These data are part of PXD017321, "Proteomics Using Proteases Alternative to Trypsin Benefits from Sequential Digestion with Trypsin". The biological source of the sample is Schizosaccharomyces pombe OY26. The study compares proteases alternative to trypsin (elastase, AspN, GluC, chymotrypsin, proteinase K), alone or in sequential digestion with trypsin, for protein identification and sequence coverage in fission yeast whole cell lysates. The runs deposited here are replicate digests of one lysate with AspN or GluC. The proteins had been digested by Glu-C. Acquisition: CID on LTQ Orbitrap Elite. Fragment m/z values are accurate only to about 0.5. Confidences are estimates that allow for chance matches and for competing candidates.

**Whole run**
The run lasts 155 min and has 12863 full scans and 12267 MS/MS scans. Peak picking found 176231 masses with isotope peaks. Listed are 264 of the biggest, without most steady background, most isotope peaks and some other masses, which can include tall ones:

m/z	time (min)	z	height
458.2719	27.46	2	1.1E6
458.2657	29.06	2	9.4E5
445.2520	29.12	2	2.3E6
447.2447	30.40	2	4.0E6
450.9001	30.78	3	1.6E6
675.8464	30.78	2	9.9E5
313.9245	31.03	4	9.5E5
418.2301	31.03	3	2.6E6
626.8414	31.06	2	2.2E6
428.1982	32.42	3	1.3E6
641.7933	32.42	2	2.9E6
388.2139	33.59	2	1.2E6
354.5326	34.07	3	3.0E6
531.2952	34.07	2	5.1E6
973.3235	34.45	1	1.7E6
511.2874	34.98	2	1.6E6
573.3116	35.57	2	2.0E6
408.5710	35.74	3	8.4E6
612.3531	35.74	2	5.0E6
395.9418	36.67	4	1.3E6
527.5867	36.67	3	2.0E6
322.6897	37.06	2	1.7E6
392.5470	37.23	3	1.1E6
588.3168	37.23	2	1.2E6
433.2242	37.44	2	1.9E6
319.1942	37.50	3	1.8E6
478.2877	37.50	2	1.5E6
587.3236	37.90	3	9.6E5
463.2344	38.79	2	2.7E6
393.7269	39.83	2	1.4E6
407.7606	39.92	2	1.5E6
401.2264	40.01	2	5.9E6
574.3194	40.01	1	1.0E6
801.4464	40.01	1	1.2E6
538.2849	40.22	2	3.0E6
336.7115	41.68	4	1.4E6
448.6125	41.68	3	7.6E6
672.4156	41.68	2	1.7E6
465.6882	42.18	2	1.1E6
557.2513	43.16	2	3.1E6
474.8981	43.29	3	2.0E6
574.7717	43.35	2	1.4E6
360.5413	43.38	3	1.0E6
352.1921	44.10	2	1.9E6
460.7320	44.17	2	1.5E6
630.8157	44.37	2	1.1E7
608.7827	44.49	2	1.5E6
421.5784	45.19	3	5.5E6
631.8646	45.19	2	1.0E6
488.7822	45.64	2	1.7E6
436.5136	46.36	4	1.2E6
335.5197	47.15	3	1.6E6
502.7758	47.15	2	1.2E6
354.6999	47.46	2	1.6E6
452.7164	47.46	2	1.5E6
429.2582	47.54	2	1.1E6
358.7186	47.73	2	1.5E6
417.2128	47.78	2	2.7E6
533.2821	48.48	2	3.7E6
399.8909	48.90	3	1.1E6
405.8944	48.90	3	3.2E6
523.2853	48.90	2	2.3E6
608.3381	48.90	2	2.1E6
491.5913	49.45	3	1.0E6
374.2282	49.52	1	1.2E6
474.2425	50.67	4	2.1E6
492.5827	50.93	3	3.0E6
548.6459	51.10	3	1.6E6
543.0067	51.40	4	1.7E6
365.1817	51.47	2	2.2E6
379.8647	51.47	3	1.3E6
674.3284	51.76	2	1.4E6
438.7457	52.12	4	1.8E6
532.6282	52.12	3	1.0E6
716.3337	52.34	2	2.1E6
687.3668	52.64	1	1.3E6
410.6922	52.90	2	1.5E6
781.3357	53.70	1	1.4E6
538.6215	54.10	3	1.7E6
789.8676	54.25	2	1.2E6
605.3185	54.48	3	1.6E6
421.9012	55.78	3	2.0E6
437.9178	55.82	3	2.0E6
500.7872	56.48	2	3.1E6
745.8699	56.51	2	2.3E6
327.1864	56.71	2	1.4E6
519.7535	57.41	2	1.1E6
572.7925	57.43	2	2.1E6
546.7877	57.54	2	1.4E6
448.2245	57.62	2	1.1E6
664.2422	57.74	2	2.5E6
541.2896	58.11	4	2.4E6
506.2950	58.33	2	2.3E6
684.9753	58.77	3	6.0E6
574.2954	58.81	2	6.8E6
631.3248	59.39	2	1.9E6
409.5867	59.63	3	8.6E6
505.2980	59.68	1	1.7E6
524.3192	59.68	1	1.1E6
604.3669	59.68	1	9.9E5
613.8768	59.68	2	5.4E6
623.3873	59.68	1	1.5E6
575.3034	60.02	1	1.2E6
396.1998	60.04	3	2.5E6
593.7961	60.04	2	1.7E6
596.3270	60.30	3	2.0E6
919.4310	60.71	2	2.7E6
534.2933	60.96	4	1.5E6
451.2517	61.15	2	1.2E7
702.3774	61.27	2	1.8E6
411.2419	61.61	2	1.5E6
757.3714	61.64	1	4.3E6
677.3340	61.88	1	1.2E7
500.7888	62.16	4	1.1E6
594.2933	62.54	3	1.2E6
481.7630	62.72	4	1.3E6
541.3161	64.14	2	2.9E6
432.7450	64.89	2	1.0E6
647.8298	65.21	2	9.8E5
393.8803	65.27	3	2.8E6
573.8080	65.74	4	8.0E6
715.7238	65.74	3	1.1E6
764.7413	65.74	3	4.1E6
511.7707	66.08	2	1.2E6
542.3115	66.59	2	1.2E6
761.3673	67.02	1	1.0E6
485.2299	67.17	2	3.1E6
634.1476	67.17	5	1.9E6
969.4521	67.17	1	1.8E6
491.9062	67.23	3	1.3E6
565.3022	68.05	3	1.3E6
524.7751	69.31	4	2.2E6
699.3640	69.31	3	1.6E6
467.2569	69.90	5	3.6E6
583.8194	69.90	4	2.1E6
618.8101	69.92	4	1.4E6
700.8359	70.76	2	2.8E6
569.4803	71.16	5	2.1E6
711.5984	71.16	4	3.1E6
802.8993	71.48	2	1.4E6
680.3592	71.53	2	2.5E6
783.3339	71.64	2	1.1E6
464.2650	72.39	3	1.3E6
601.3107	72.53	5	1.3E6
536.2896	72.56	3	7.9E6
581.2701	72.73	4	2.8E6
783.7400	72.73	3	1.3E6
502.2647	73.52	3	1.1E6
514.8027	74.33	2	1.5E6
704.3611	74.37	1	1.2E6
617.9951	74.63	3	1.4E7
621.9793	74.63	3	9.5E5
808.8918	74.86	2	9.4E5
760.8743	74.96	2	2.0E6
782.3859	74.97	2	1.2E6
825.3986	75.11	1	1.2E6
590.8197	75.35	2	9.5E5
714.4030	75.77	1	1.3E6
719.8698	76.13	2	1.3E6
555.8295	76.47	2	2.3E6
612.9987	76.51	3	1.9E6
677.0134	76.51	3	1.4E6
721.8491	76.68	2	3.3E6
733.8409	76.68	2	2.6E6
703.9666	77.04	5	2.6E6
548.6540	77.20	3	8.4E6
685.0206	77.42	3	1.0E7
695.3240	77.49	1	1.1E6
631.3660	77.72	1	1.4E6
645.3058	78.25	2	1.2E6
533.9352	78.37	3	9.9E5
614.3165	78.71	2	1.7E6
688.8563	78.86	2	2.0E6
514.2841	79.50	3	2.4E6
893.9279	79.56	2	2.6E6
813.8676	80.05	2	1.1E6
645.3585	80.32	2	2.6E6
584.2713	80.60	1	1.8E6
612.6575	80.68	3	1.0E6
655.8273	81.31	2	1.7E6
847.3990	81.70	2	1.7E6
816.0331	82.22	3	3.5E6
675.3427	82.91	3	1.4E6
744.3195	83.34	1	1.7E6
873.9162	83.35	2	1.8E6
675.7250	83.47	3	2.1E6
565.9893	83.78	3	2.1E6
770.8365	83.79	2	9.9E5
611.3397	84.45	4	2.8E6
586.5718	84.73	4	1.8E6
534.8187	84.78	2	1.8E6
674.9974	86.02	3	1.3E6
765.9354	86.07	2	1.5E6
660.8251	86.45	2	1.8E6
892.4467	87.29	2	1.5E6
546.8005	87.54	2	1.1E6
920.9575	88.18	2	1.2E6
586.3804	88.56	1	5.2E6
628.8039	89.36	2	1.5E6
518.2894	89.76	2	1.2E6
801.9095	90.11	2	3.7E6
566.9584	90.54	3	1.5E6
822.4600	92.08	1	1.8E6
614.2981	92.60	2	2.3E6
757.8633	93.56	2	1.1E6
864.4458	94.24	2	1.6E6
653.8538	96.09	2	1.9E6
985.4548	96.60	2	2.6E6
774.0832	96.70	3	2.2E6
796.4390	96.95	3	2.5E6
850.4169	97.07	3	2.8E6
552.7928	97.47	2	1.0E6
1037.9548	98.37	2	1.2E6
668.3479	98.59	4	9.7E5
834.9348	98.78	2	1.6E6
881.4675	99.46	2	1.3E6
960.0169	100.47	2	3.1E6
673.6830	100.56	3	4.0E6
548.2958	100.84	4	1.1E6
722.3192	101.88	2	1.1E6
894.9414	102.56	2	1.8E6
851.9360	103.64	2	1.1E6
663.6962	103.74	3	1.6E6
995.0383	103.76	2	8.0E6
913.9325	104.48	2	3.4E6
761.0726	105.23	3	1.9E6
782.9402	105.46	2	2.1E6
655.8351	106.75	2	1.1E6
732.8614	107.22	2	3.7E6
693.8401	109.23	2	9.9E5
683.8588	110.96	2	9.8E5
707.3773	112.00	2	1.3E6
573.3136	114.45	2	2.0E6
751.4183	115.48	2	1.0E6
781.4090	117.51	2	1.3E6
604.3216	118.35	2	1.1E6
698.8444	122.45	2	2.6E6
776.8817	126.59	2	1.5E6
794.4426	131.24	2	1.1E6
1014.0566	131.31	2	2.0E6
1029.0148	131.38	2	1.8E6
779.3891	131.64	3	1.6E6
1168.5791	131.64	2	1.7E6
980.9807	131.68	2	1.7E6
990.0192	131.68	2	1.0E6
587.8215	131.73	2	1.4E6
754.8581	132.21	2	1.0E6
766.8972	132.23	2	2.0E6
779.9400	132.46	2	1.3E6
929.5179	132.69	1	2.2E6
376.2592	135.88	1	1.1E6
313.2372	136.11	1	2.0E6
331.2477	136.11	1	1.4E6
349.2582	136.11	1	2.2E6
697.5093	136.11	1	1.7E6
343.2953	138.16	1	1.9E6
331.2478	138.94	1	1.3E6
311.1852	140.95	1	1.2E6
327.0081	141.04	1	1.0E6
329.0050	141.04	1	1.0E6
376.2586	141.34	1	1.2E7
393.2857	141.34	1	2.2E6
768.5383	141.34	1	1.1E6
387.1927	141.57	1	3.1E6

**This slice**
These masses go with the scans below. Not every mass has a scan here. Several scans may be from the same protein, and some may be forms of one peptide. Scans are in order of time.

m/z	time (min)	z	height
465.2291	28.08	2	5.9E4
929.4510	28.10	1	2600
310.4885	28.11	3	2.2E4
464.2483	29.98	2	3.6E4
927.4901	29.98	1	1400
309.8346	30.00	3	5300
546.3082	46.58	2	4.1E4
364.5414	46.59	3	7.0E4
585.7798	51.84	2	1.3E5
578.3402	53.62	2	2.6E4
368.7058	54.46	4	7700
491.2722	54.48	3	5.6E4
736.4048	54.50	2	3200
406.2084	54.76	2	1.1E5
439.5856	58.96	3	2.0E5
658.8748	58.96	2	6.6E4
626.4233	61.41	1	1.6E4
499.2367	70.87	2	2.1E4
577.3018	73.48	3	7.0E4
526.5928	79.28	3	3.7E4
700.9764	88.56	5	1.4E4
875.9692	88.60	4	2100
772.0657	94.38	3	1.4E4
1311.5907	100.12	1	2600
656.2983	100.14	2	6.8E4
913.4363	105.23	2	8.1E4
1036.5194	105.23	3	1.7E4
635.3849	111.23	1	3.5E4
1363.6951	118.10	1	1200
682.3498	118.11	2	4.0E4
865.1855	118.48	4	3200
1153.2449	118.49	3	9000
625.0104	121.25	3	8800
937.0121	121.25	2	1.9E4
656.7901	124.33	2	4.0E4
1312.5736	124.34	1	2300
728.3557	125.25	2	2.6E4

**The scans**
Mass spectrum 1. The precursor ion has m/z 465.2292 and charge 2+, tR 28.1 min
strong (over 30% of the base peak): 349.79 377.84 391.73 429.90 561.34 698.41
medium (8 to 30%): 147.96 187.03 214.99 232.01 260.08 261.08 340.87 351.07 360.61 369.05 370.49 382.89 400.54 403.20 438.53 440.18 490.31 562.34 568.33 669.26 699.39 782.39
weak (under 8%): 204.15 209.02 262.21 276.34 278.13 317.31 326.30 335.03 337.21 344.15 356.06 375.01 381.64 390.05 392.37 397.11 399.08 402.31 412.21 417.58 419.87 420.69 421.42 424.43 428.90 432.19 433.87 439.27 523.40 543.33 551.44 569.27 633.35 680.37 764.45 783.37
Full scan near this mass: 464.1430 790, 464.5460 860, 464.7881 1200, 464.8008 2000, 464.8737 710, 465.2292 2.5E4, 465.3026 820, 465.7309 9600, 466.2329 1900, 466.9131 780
Labelled peaks: y1 at 147.96, y4 at 490.31, y5 at 561.34, y6 at 698.41, y6++ at 349.79, y7++ at 429.90, b2 at 232.01, b3 at 369.05, b4 at 440.18, b5 at 568.33, b6 at 669.26, b7 at 782.39, b7++ at 391.73, y3-H2O at 344.15, y5-H2O at 543.33, y6-H2O at 680.37, b3-H2O at 351.07, b7-H2O at 764.45, a2 at 204.15, y5 iso1 at 562.34, b5 iso1 at 569.27, y6 iso1 at 699.39, b7 iso1 at 783.37
First choice: AC[Carbamidomethyl]HAKTLE
Match confidence: 99%
Source protein: Fatty acid synthase subunit beta (fas1, Q9UUG0)

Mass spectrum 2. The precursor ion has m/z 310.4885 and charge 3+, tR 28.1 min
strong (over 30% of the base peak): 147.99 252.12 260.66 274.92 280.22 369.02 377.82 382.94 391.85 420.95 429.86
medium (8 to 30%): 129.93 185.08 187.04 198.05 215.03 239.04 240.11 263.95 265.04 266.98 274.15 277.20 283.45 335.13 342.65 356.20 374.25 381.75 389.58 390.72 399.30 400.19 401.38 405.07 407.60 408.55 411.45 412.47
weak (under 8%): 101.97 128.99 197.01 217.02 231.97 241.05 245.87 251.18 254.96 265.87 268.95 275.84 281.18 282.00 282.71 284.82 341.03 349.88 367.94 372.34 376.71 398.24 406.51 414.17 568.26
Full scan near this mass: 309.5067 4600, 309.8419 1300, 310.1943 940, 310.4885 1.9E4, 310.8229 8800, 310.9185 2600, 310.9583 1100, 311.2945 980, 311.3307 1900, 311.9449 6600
The same neutral mass as scan 1, at another charge and at about the same time. Shared peaks include scan 1's b2, b3, b5, b7++, y1 and y7++.
Labelled peaks: y1 at 147.99, y7++ at 429.86, b2 at 231.97, b3 at 369.02, b3++ at 185.08, b5 at 568.26, b6++ at 335.13, b7++ at 391.85, y1-H2O at 129.93
First choice: AC[Carbamidomethyl]HAKTLE
Match confidence: 99%
Source protein: Fatty acid synthase subunit beta (fas1, Q9UUG0)

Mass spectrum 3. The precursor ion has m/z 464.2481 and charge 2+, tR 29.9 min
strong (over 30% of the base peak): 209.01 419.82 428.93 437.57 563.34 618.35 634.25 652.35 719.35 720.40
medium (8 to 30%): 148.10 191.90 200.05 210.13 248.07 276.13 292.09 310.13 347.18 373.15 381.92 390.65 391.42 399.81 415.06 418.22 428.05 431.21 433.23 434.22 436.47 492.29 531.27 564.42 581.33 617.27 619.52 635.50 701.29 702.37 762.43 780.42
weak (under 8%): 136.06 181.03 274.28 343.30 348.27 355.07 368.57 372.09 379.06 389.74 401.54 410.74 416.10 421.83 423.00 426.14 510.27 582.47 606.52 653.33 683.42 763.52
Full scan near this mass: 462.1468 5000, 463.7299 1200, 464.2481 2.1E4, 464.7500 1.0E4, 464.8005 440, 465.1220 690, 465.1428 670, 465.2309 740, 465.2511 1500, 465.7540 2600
Labelled peaks: y1 at 148.10, y2 at 276.13, y3 at 347.18, y4 at 418.22, y5 at 531.27, y6 at 618.35, y7 at 719.35, y8++ at 428.93, b2 at 209.01, b3 at 310.13, b5 at 510.27, b6 at 581.33, b7 at 652.35, b8 at 780.42, b3-H2O at 292.09, b4-H2O at 379.06, b5-H2O at 492.29, b6-H2O at 563.34, b7-H2O at 634.25, b8-H2O at 762.43, a2 at 181.03, b6-H2O iso1 at 564.42, b6 iso1 at 582.47, y6 iso1 at 619.52, b7 iso1 at 653.33, y7 iso1 at 720.40
First choice: AHTSLAAKE
Match confidence: 99%
Source protein: Fatty acid synthase subunit beta (fas1, Q9UUG0)

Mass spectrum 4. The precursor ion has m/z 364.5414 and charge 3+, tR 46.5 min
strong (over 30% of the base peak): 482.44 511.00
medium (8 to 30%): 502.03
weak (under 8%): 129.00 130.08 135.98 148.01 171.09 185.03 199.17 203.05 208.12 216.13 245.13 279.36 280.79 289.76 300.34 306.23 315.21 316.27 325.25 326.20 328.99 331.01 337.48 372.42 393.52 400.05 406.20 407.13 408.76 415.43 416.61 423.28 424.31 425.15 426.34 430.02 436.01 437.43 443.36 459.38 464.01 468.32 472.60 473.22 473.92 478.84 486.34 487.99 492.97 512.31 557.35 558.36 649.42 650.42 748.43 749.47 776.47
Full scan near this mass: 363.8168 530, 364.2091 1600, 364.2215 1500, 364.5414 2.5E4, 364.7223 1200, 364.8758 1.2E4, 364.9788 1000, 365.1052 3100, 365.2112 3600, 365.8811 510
Labelled peaks: y2 at 245.13, y4 at 486.34, y5 at 649.42, y5++ at 325.25, y6 at 748.43, y8++ at 482.44, y9++ at 511.00, b2 at 129.00, b8++ at 424.31, y9-H2O++ at 502.03, y5 iso1 at 650.42, y6 iso1 at 749.47
First choice: AGSKVYKLPE
Match confidence: 99%
Source protein: Fatty acid synthase subunit beta (fas1, Q9UUG0)

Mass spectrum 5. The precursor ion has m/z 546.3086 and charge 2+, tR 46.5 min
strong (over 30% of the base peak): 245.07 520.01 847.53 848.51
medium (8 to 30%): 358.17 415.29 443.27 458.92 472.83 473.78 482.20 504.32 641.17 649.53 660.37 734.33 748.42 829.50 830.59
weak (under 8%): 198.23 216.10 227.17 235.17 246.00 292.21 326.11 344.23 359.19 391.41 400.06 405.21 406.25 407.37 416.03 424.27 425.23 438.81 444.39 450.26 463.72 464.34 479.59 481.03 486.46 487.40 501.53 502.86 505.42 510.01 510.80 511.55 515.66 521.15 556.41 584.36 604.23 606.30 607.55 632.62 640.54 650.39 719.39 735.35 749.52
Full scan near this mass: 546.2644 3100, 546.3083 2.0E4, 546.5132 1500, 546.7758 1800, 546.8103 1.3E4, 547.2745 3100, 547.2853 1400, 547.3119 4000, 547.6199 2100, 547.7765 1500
The same neutral mass as scan 4, at another charge and at about the same time. The peaks in common include scan 4's y2, y5, y6 and y8++.
Labelled peaks: y2 at 245.07, y3 at 358.17, y5 at 649.53, y6 at 748.42, y8++ at 482.20, b3 at 216.10, b4 at 344.23, b5 at 443.27, b6 at 606.30, b7 at 734.33, b8 at 847.53, b9++ at 472.83, y2-H2O at 227.17, b4-H2O at 326.11, b5-H2O at 425.23, b8-H2O at 829.50, a5 or b8-H2O++ at 415.29, y3 iso1 at 359.19, b5 iso1 at 444.39, y5 iso1 at 650.39, b7 iso1 at 735.35, y6 iso1 at 749.52, b8-H2O iso1 at 830.59, b8 iso1 at 848.51
First choice: AGSKVYKLPE
Match confidence: 99%
Source protein: Fatty acid synthase subunit beta (fas1, Q9UUG0)

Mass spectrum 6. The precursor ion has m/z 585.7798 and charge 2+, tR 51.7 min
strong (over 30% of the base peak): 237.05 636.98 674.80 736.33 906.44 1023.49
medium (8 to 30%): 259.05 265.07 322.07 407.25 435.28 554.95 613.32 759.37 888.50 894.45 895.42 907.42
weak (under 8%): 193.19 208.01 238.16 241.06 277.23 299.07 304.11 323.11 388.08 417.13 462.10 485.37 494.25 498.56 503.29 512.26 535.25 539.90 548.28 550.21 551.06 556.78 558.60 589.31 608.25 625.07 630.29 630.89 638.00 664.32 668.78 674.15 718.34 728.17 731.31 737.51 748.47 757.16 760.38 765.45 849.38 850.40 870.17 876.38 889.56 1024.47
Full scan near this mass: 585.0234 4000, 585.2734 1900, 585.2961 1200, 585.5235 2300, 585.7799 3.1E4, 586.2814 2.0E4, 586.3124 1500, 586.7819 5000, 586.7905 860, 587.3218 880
Labelled peaks: y2 at 277.23, y5 at 608.25, y6 at 736.33, y7 at 849.38, y8 at 906.44, b2 at 265.07, b3 at 322.07, b4 at 435.28, b6 at 664.32, b7 at 765.45, b8 at 894.45, b9 at 1023.49, y2-H2O at 259.05, y3-H2O at 388.08, y6-H2O at 718.34, y8-H2O at 888.50, b3-H2O at 304.11, b4-H2O at 417.13, b7-NH3 at 748.47, b8-H2O at 876.38, a2 at 237.05, a4 at 407.25, y7 iso1 at 850.40, y8-H2O iso1 at 889.56, b8 iso1 at 895.42, y8 iso1 at 907.42, b9 iso1 at 1024.47
First choice: TYGLKTTEEE
Match confidence: 99%
Source protein: Hexokinase-1 (hxk1, Q09756)

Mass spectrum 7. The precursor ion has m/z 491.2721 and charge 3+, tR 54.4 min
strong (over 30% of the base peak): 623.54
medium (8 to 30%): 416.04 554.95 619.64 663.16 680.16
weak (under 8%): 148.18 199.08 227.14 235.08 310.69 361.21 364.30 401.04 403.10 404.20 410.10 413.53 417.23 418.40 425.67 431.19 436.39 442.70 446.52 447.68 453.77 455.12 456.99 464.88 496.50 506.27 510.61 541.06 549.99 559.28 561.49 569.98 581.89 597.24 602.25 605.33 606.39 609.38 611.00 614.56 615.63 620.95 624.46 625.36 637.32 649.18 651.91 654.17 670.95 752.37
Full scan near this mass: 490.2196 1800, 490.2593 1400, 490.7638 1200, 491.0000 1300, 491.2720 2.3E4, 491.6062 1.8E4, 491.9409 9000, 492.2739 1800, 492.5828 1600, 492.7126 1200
Labelled peaks: y2 at 235.08, y5 at 637.32, y9++ at 554.95, y10++ at 623.54, y10+++ at 416.04, y11++ at 680.16, y11+++ at 453.77, b9++ at 569.98, b10++ at 619.64, b11++ at 663.16, a2 at 199.08
First choice: LLHRVTDRFVSE
Match confidence: 99%
Source protein: Hexokinase-1 (hxk1, Q09756)

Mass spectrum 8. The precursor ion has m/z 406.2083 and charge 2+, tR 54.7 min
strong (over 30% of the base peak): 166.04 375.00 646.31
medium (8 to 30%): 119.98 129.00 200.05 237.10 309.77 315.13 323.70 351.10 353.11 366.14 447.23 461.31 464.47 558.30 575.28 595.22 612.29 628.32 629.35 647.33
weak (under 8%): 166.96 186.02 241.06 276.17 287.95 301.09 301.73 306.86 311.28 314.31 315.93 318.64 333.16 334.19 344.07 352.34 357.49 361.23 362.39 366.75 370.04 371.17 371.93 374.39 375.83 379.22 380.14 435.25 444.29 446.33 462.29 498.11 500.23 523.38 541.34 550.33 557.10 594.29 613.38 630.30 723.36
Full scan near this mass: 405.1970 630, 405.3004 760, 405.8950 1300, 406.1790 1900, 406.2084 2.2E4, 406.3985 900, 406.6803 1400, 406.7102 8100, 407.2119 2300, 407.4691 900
Labelled peaks: -
First choice: no confident match

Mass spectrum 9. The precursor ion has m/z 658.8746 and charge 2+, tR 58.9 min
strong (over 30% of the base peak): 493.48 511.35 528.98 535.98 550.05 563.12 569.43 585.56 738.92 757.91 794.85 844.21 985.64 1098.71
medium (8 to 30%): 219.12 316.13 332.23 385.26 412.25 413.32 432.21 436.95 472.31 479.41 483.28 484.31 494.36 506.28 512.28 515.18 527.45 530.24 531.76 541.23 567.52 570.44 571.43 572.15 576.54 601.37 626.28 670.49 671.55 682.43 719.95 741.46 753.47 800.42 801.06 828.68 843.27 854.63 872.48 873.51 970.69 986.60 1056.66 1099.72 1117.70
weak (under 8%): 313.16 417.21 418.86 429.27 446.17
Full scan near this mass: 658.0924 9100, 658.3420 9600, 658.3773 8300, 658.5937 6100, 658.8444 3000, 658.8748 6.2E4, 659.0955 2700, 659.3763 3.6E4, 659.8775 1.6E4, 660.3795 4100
Labelled peaks: y2 at 219.12, y3 at 332.23, y11 at 1117.70, b4 at 385.26, b6 at 569.43, b7 at 670.49, b9 at 872.48, b9++ at 436.95, b10 at 985.64, b10++ at 493.48, b11 at 1098.71, b11++ at 550.05, b12++ at 585.56, b6 iso1 at 570.44, b7 iso1 at 671.55, b9 iso1 at 873.51, b10 iso1 at 986.60, b11 iso1 at 1099.72
First choice: AKGKALTSDILAE
Match confidence: 99%
Source protein: Hexokinase-1 (hxk1, Q09756)

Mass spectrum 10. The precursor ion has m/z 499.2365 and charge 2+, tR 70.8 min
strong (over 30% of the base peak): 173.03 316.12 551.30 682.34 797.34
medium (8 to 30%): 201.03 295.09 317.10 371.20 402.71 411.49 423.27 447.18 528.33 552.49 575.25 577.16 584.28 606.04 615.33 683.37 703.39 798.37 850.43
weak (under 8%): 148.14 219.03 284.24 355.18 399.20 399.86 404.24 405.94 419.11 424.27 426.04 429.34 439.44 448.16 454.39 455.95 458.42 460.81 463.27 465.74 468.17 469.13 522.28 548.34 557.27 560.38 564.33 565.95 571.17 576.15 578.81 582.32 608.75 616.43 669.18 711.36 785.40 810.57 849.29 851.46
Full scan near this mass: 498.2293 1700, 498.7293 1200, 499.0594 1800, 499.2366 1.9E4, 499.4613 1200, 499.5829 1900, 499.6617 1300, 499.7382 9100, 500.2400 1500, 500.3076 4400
Labelled peaks: y1 at 148.14, y2 at 295.09, y3 at 423.27, y5 at 551.30, y6 at 682.34, y7 at 797.34, y7++ at 399.20, b2 at 201.03, b3 at 316.12, b4 at 447.18, b6 at 575.25, b7 at 703.39, b8 at 850.43, b6-H2O at 557.27, a2 at 173.03, y3 iso1 at 424.27, b4 iso1 at 448.16, y5 iso1 at 552.49, b6 iso1 at 576.15, y6 iso1 at 683.37, y7 iso1 at 798.37, b8 iso1 at 851.46
First choice: SLDMGAKFE
Match confidence: 99%
Source protein: Fatty acid synthase subunit beta (fas1, Q9UUG0)

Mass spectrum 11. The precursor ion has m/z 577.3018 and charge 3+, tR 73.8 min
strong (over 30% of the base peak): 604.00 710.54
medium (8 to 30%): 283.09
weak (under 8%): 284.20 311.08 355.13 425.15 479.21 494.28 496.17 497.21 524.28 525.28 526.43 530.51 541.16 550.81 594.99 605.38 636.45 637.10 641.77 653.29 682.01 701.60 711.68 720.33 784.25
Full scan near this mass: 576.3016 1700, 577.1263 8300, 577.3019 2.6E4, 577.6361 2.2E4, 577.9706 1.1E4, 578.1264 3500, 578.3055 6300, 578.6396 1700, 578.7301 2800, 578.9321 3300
Labelled peaks: y11++ at 604.00, y12++ at 653.29, y13++ at 682.01, y14++ at 710.54, y15++ at 784.25, b2 at 311.08, b5 at 524.28, y11-H2O++ at 594.99, a2 at 283.09, a5 at 496.17, b5 iso1 at 525.28
First choice: YFGGVPPVNVSHKSLE
Match confidence: 90%
Source protein: Fatty acid synthase subunit beta (fas1, Q9UUG0)

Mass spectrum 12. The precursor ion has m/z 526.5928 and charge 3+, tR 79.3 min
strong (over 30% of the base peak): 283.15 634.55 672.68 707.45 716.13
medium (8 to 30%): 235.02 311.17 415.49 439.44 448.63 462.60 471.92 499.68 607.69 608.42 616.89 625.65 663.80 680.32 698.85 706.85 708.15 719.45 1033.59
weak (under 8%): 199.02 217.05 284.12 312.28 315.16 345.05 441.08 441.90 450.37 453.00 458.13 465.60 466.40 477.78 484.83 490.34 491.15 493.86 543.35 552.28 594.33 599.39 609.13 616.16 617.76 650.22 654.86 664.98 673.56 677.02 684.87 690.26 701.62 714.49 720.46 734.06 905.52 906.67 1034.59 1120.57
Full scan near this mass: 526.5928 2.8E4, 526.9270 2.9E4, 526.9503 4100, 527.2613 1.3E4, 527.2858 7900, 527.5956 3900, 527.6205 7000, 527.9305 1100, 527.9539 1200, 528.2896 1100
Labelled peaks: y2 at 235.02, y9 at 1120.57, y10++ at 634.55, b2 at 311.17, b3 at 458.13, b5 at 714.49, b6++ at 415.49, b9++ at 608.42, b10++ at 672.68, b10+++ at 448.63, y2-H2O at 217.05, y3-H2O at 345.05, a2 at 283.15, b10-NH3++ or b10-H2O++ at 663.80, b11-H2O++ or y11-H2O++ at 706.85, y11++ or b11++ at 716.13
First choice: FYFKKDSLWQSE
Match confidence: 98%
Source protein: Fatty acid synthase subunit beta (fas1, Q9UUG0)

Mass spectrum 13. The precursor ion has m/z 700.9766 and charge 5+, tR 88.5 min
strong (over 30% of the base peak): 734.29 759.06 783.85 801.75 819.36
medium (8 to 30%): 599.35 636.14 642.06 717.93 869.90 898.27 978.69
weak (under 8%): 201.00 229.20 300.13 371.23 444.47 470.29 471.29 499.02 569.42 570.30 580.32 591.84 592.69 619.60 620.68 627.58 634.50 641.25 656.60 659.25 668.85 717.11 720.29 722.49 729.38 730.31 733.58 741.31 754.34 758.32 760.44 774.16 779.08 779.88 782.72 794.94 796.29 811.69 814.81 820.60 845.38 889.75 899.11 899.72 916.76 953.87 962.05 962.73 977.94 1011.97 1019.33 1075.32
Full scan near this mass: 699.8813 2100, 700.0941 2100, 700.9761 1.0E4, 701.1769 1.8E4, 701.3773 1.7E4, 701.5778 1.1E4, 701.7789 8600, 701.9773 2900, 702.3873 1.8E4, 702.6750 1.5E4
Labelled peaks: y16++ at 869.90, y17++ at 898.27, y17+++ at 599.35, y18++ at 962.05, y20++ at 1075.32, b2 at 229.20, b3 at 300.13, b4 at 371.23, b5 at 470.29, b6 at 569.42, y18-NH3+++ or y18-H2O+++ at 636.14
First choice: DLAAVVGEDVGRVAILQGPMAAKHSTKVNEPAKE
Match confidence: 90%
Source protein: Fatty acid synthase subunit beta (fas1, Q9UUG0)

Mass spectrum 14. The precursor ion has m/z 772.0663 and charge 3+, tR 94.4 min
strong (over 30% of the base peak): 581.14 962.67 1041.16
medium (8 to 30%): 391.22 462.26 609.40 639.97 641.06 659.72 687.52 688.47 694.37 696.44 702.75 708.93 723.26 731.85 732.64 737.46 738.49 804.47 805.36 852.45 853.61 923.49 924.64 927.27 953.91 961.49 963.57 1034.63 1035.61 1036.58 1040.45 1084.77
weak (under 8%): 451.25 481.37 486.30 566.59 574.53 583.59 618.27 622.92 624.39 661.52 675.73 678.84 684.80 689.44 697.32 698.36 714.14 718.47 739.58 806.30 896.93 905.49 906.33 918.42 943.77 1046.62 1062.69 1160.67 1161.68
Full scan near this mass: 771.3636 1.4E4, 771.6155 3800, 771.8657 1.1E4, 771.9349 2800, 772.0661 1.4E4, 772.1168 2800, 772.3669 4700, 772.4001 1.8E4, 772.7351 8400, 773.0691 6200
Labelled peaks: y3 at 391.22, y4 at 462.26, y5 at 609.40, y6 at 737.46, y7 at 852.45, y8 at 923.49, y9 at 1036.58, y11++ at 641.06, b4 at 451.25, b6 at 661.52, b10 at 1034.63, b11++ at 566.59, b12++ at 639.97, b13++ at 696.44, b14++ at 731.85, b17++ at 927.27, b18++ at 962.67, b19+++ at 694.37, y8-H2O at 905.49, b13-H2O++ at 687.52, y8 iso1 at 924.64
First choice: LIHSPIASTNPFLADQFARSE
Match confidence: 99%
Source protein: Protein sip5 (sip5, O74775)

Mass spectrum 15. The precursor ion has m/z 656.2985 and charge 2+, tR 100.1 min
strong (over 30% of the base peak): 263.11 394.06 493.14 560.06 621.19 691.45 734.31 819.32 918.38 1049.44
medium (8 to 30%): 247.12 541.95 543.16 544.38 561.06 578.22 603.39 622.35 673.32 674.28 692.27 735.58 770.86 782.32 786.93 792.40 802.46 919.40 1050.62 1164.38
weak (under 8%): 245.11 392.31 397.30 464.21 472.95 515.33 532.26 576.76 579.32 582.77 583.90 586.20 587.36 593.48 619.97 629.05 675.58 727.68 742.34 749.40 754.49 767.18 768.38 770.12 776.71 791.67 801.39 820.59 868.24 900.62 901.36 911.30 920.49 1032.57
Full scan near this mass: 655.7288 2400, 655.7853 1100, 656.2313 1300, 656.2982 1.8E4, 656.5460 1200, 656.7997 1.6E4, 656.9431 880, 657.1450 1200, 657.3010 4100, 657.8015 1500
Labelled peaks: y2 at 263.11, y3 at 394.06, y4 at 493.14, y5 at 621.19, y6 at 734.31, b6 at 578.22, b7 at 691.45, b8 at 819.32, b9 at 918.38, b10 at 1049.44, b11 at 1164.38, y2-H2O at 245.11, b7-H2O at 673.32, b7-NH3 at 674.28, b8-H2O at 801.39, b9-NH3 at 901.36, b10-NH3 at 1032.57, b6 iso1 at 579.32, y5 iso1 at 622.35, b7 iso1 at 692.27, b9 iso1 at 919.40, b10 iso1 at 1050.62
First choice: NGGYSVIQVMDE
Match confidence: 99%
Source protein: Fatty acid synthase subunit beta (fas1, Q9UUG0)

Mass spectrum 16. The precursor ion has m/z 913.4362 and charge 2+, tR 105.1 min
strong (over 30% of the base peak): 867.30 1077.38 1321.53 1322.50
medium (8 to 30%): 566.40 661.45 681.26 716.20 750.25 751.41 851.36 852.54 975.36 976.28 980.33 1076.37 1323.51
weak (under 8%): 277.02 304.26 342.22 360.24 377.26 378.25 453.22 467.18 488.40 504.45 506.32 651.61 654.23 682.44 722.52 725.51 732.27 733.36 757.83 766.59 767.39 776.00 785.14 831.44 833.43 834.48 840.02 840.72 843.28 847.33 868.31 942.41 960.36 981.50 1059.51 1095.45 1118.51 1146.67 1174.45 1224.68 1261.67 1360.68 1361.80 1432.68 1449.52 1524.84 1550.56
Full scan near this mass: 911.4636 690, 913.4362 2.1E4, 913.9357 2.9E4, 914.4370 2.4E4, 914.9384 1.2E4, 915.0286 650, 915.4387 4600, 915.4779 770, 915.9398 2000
Labelled peaks: y9 at 975.36, y10 at 1076.37, y12 at 1322.50, b7 at 750.25, b8 at 851.36, b7-H2O at 732.27, b8-H2O at 833.43, a11 at 1118.51, b7-H2O iso1 at 733.36, b7 iso1 at 751.41, y12 iso1 at 1323.51
First choice: GYSPVFVTPPTNSPYAE
Match confidence: 90%
Source protein: Fatty acid synthase subunit beta (fas1, Q9UUG0)

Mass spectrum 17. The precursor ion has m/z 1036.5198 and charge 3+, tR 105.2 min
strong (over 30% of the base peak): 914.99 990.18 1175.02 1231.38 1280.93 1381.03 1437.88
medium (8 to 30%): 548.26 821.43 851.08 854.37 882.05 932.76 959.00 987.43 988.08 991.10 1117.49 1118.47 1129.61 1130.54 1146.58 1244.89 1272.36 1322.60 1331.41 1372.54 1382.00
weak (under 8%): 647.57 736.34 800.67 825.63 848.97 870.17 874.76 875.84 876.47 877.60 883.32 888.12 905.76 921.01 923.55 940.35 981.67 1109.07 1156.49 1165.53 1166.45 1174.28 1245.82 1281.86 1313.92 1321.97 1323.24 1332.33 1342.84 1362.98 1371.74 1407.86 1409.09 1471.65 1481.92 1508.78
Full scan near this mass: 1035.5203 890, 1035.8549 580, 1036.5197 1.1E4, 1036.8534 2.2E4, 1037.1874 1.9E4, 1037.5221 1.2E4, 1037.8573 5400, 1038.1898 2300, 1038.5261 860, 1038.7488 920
Labelled peaks: y5 at 548.26, y12 at 1129.61, y14 at 1407.86, y15 at 1508.78, b9 at 825.63, b10 at 940.35, b12 at 1156.49, b13 at 1342.84, b14 at 1471.65, b14++ at 736.34, b15++ at 800.67, b16++ at 851.08, b17++ at 932.76, b18++ at 990.18, b21++ at 1117.49, b23++ at 1175.02, b24++ at 1231.38, b24+++ at 821.43, b25++ at 1280.93, b25+++ at 854.37, b26++ at 1331.41, b27++ at 1381.03, b26-NH3++ or b26-H2O++ at 1322.60, y12 iso1 at 1130.54
First choice: AIVAAKGVDDSEWEKTYDGPTGGIVTVLSE
Match confidence: 99%
Source protein: Fatty acid synthase subunit beta (fas1, Q9UUG0)

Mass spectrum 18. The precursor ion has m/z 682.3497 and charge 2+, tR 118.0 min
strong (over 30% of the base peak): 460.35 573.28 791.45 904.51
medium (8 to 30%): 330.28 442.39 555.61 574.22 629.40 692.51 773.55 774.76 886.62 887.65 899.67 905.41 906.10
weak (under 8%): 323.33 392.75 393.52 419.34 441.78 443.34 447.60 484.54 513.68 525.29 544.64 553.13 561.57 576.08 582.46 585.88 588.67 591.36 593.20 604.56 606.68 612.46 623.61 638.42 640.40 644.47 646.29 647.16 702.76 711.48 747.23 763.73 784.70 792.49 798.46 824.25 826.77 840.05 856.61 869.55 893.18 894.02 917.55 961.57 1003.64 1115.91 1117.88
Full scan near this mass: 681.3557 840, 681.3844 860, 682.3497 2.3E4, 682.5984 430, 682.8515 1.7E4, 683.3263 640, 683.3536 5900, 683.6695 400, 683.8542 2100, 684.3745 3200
Labelled peaks: y4 at 460.35, y5 at 573.28, y8 at 917.55, b6 at 692.51, b7 at 791.45, b8 at 904.51, y4-H2O at 442.39, b3-H2O at 330.28, b7-H2O at 773.55, b8-H2O at 886.62, b8-NH3 at 887.65, a4 at 419.34, y5 iso1 at 574.22, b7 iso1 at 792.49, b8 iso1 at 905.41
First choice: VTFVNMVLPNTE
Match confidence: 99%
Source protein: Fatty acid synthase subunit beta (fas1, Q9UUG0)

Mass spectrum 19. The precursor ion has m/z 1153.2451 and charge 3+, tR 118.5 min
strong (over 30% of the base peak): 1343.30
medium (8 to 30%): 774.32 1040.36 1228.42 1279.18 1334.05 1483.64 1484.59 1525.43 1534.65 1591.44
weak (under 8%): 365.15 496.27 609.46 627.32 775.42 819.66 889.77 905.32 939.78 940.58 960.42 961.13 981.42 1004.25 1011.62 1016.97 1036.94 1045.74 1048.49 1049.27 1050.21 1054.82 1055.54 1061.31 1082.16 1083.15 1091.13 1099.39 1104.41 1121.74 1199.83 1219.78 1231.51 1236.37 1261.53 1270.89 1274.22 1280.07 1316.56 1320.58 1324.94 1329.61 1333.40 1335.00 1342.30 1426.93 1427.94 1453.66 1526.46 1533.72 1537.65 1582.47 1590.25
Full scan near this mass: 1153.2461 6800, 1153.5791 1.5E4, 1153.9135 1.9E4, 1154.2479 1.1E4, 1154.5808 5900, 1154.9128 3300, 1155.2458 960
Labelled peaks: y7 at 774.32, y14 at 1537.65, b9 at 981.42, b12 at 1316.56, b13 at 1453.66, b18++ at 961.13, b20++ at 1040.36, b23++ at 1228.42, b27++ at 1426.93, b28++ at 1483.64, b30++ at 1590.25, b25-H2O++ or b25-NH3++ at 1334.05, y7 iso1 at 775.42
First choice: TITKDSTSFSFTHPSGLLSATQFTQPALTLME
Match confidence: 90%
Source protein: Fatty acid synthase subunit beta (fas1, Q9UUG0)

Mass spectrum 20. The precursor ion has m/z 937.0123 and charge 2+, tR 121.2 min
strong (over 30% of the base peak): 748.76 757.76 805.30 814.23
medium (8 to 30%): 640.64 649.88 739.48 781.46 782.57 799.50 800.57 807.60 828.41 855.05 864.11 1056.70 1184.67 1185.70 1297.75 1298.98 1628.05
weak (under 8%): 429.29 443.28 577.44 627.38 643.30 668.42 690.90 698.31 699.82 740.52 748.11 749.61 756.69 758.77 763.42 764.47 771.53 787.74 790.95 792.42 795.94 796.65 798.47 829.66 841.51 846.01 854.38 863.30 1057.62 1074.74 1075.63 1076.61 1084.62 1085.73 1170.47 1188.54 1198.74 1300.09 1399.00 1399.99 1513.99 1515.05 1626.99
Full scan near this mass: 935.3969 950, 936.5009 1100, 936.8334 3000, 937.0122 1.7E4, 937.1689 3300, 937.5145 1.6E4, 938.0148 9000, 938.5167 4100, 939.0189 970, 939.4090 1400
Labelled peaks: y9 at 1074.74, b4 at 429.29, b7 at 799.50, b9 at 1056.70, b10 at 1184.67, b11 at 1297.75, b13 at 1513.99, b13++ at 757.76, b14 at 1626.99, b14++ at 814.23, b6-H2O at 668.42, b7-H2O at 781.46, a7 at 771.53, b7 iso1 at 800.57, y9 iso1 at 1075.63, b13 iso1 at 1515.05
First choice: TLTIEQLKEQLTDIVE
Match confidence: 99%
Source protein: Fatty acid synthase subunit beta (fas1, Q9UUG0)

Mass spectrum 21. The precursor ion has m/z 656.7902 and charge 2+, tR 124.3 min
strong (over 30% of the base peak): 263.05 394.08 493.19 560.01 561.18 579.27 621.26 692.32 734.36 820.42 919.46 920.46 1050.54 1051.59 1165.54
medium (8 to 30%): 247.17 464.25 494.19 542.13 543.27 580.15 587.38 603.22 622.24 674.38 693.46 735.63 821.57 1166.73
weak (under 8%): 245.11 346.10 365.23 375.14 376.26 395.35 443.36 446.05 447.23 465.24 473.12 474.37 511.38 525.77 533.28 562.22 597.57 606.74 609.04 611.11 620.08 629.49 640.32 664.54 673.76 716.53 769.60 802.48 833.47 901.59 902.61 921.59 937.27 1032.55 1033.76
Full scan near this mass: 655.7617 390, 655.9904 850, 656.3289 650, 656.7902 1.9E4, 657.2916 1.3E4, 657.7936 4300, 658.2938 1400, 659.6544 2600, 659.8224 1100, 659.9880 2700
Against scan 15, the neutral mass is about 0.98 Da heavier. Shared peaks include scan 15's y2, y3, y4, y5 and y6.
Labelled peaks: y2 at 263.05, y3 at 394.08, y4 at 493.19, y5 at 621.26, y6 at 734.36, y7 at 833.47, y8 at 920.46, b6 at 579.27, b7 at 692.32, b8 at 820.42, b9 at 919.46, b10 at 1050.54, b11 at 1165.54, y2-H2O at 245.11, y5-H2O at 603.22, b4-H2O at 375.14, b7-H2O at 674.38, b8-H2O at 802.48, b9-H2O at 901.59, b10-H2O at 1032.55, a4 at 365.23, y4 iso1 at 494.19, b6 iso1 at 580.15, y5 iso1 at 622.24, b7 iso1 at 693.46, b8 iso1 at 821.57, b9-H2O iso1 at 902.61, y8 iso1 at 921.59, b10 iso1 at 1051.59, b11 iso1 at 1166.73
First choice: N[Deamidated]GGYSVIQVMDE
Match confidence: 98%
Source protein: Fatty acid synthase subunit beta (fas1, Q9UUG0)

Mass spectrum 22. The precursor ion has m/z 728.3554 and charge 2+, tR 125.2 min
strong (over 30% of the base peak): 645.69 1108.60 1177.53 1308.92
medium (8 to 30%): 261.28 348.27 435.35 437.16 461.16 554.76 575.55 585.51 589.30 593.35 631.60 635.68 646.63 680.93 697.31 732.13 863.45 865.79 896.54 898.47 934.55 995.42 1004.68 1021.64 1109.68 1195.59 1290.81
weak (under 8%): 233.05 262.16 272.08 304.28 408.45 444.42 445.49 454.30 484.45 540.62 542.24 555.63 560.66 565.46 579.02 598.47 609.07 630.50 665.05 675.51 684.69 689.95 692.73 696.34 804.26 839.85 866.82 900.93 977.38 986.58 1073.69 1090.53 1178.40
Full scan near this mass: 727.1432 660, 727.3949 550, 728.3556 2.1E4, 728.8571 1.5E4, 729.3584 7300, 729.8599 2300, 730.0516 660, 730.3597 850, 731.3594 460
Labelled peaks: y2 at 261.28, y3 at 348.27, y4 at 461.16, y6 at 675.51, y8 at 863.45, y9 at 934.55, y10 at 1021.64, b4 at 435.35, b6 at 593.35, b9 at 896.54, b10 at 995.42, b11 at 1108.60, b12 at 1195.59, b13 at 1308.92, y5-H2O at 542.24, b2-H2O at 233.05, b3-H2O at 304.28, b10-H2O at 977.38, b11-H2O at 1090.53, b12-H2O at 1177.53, b13-H2O at 1290.81, a6 at 565.46, a7 at 696.34, b11 iso1 at 1109.68, b12-H2O iso1 at 1178.40
First choice: YSALSAMGDVLSIE
Match confidence: 99%
Source protein: Fatty acid synthase subunit beta (fas1, Q9UUG0)

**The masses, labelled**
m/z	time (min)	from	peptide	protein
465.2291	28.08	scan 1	AC[Carbamidomethyl]HAKTLE	fas1
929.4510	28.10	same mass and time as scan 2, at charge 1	AC[Carbamidomethyl]HAKTLE	fas1
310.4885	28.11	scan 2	AC[Carbamidomethyl]HAKTLE	fas1
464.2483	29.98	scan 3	AHTSLAAKE	fas1
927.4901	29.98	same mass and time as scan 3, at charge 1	AHTSLAAKE	fas1
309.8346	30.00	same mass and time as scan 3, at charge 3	AHTSLAAKE	fas1
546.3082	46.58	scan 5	AGSKVYKLPE	fas1
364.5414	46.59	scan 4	AGSKVYKLPE	fas1
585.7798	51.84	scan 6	TYGLKTTEEE	hxk1
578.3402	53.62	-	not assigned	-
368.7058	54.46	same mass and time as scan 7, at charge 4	LLHRVTDRFVSE	hxk1
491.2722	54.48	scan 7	LLHRVTDRFVSE	hxk1
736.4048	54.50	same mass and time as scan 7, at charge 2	LLHRVTDRFVSE	hxk1
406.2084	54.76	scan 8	not assigned	-
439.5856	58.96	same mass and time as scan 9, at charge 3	AKGKALTSDILAE	hxk1
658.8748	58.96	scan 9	AKGKALTSDILAE	hxk1
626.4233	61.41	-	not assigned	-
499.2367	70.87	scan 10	SLDMGAKFE	fas1
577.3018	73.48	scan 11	YFGGVPPVNVSHKSLE	fas1
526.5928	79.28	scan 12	FYFKKDSLWQSE	fas1
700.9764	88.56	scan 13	DLAAVVGEDVGRVAILQGPMAAKHSTKVNEPAKE	fas1
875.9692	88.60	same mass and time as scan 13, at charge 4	DLAAVVGEDVGRVAILQGPMAAKHSTKVNEPAKE	fas1
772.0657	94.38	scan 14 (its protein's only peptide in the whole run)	LIHSPIASTNPFLADQFARSE	sip5 (rests on one peptide)
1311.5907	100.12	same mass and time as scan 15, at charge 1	NGGYSVIQVMDE	fas1
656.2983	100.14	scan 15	NGGYSVIQVMDE	fas1
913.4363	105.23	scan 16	GYSPVFVTPPTNSPYAE	fas1
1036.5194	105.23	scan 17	AIVAAKGVDDSEWEKTYDGPTGGIVTVLSE	fas1
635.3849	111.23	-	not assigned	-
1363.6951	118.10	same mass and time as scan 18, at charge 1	VTFVNMVLPNTE	fas1
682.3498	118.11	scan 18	VTFVNMVLPNTE	fas1
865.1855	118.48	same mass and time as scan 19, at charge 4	TITKDSTSFSFTHPSGLLSATQFTQPALTLME	fas1
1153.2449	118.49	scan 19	TITKDSTSFSFTHPSGLLSATQFTQPALTLME	fas1
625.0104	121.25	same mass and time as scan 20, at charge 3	TLTIEQLKEQLTDIVE	fas1
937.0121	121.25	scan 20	TLTIEQLKEQLTDIVE	fas1
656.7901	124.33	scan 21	N[Deamidated]GGYSVIQVMDE	fas1
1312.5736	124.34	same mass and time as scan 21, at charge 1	N[Deamidated]GGYSVIQVMDE	fas1
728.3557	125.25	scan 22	YSALSAMGDVLSIE	fas1

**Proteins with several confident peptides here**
- Scans 1, 2, 3, 4, 5, 10, 11, 12, 13, 15, 16, 17, 18, 19, 20, 21 and 22: 14 peptides of Fatty acid synthase subunit beta (fas1, Q9UUG0). These scans cover residues 528-536, 801-839, 1029-1074, 1104-1119, 1127-1136, 1543-1571, 1628-1639, 1774-1805, 1832-1845 and 1950-1973 of its 2073 residues.
- Scans 6, 7 and 9: 3 peptides of Hexokinase-1 (hxk1, Q09756). These scans cover residues 44-55, 368-377 and 468-480 of its 484 residues.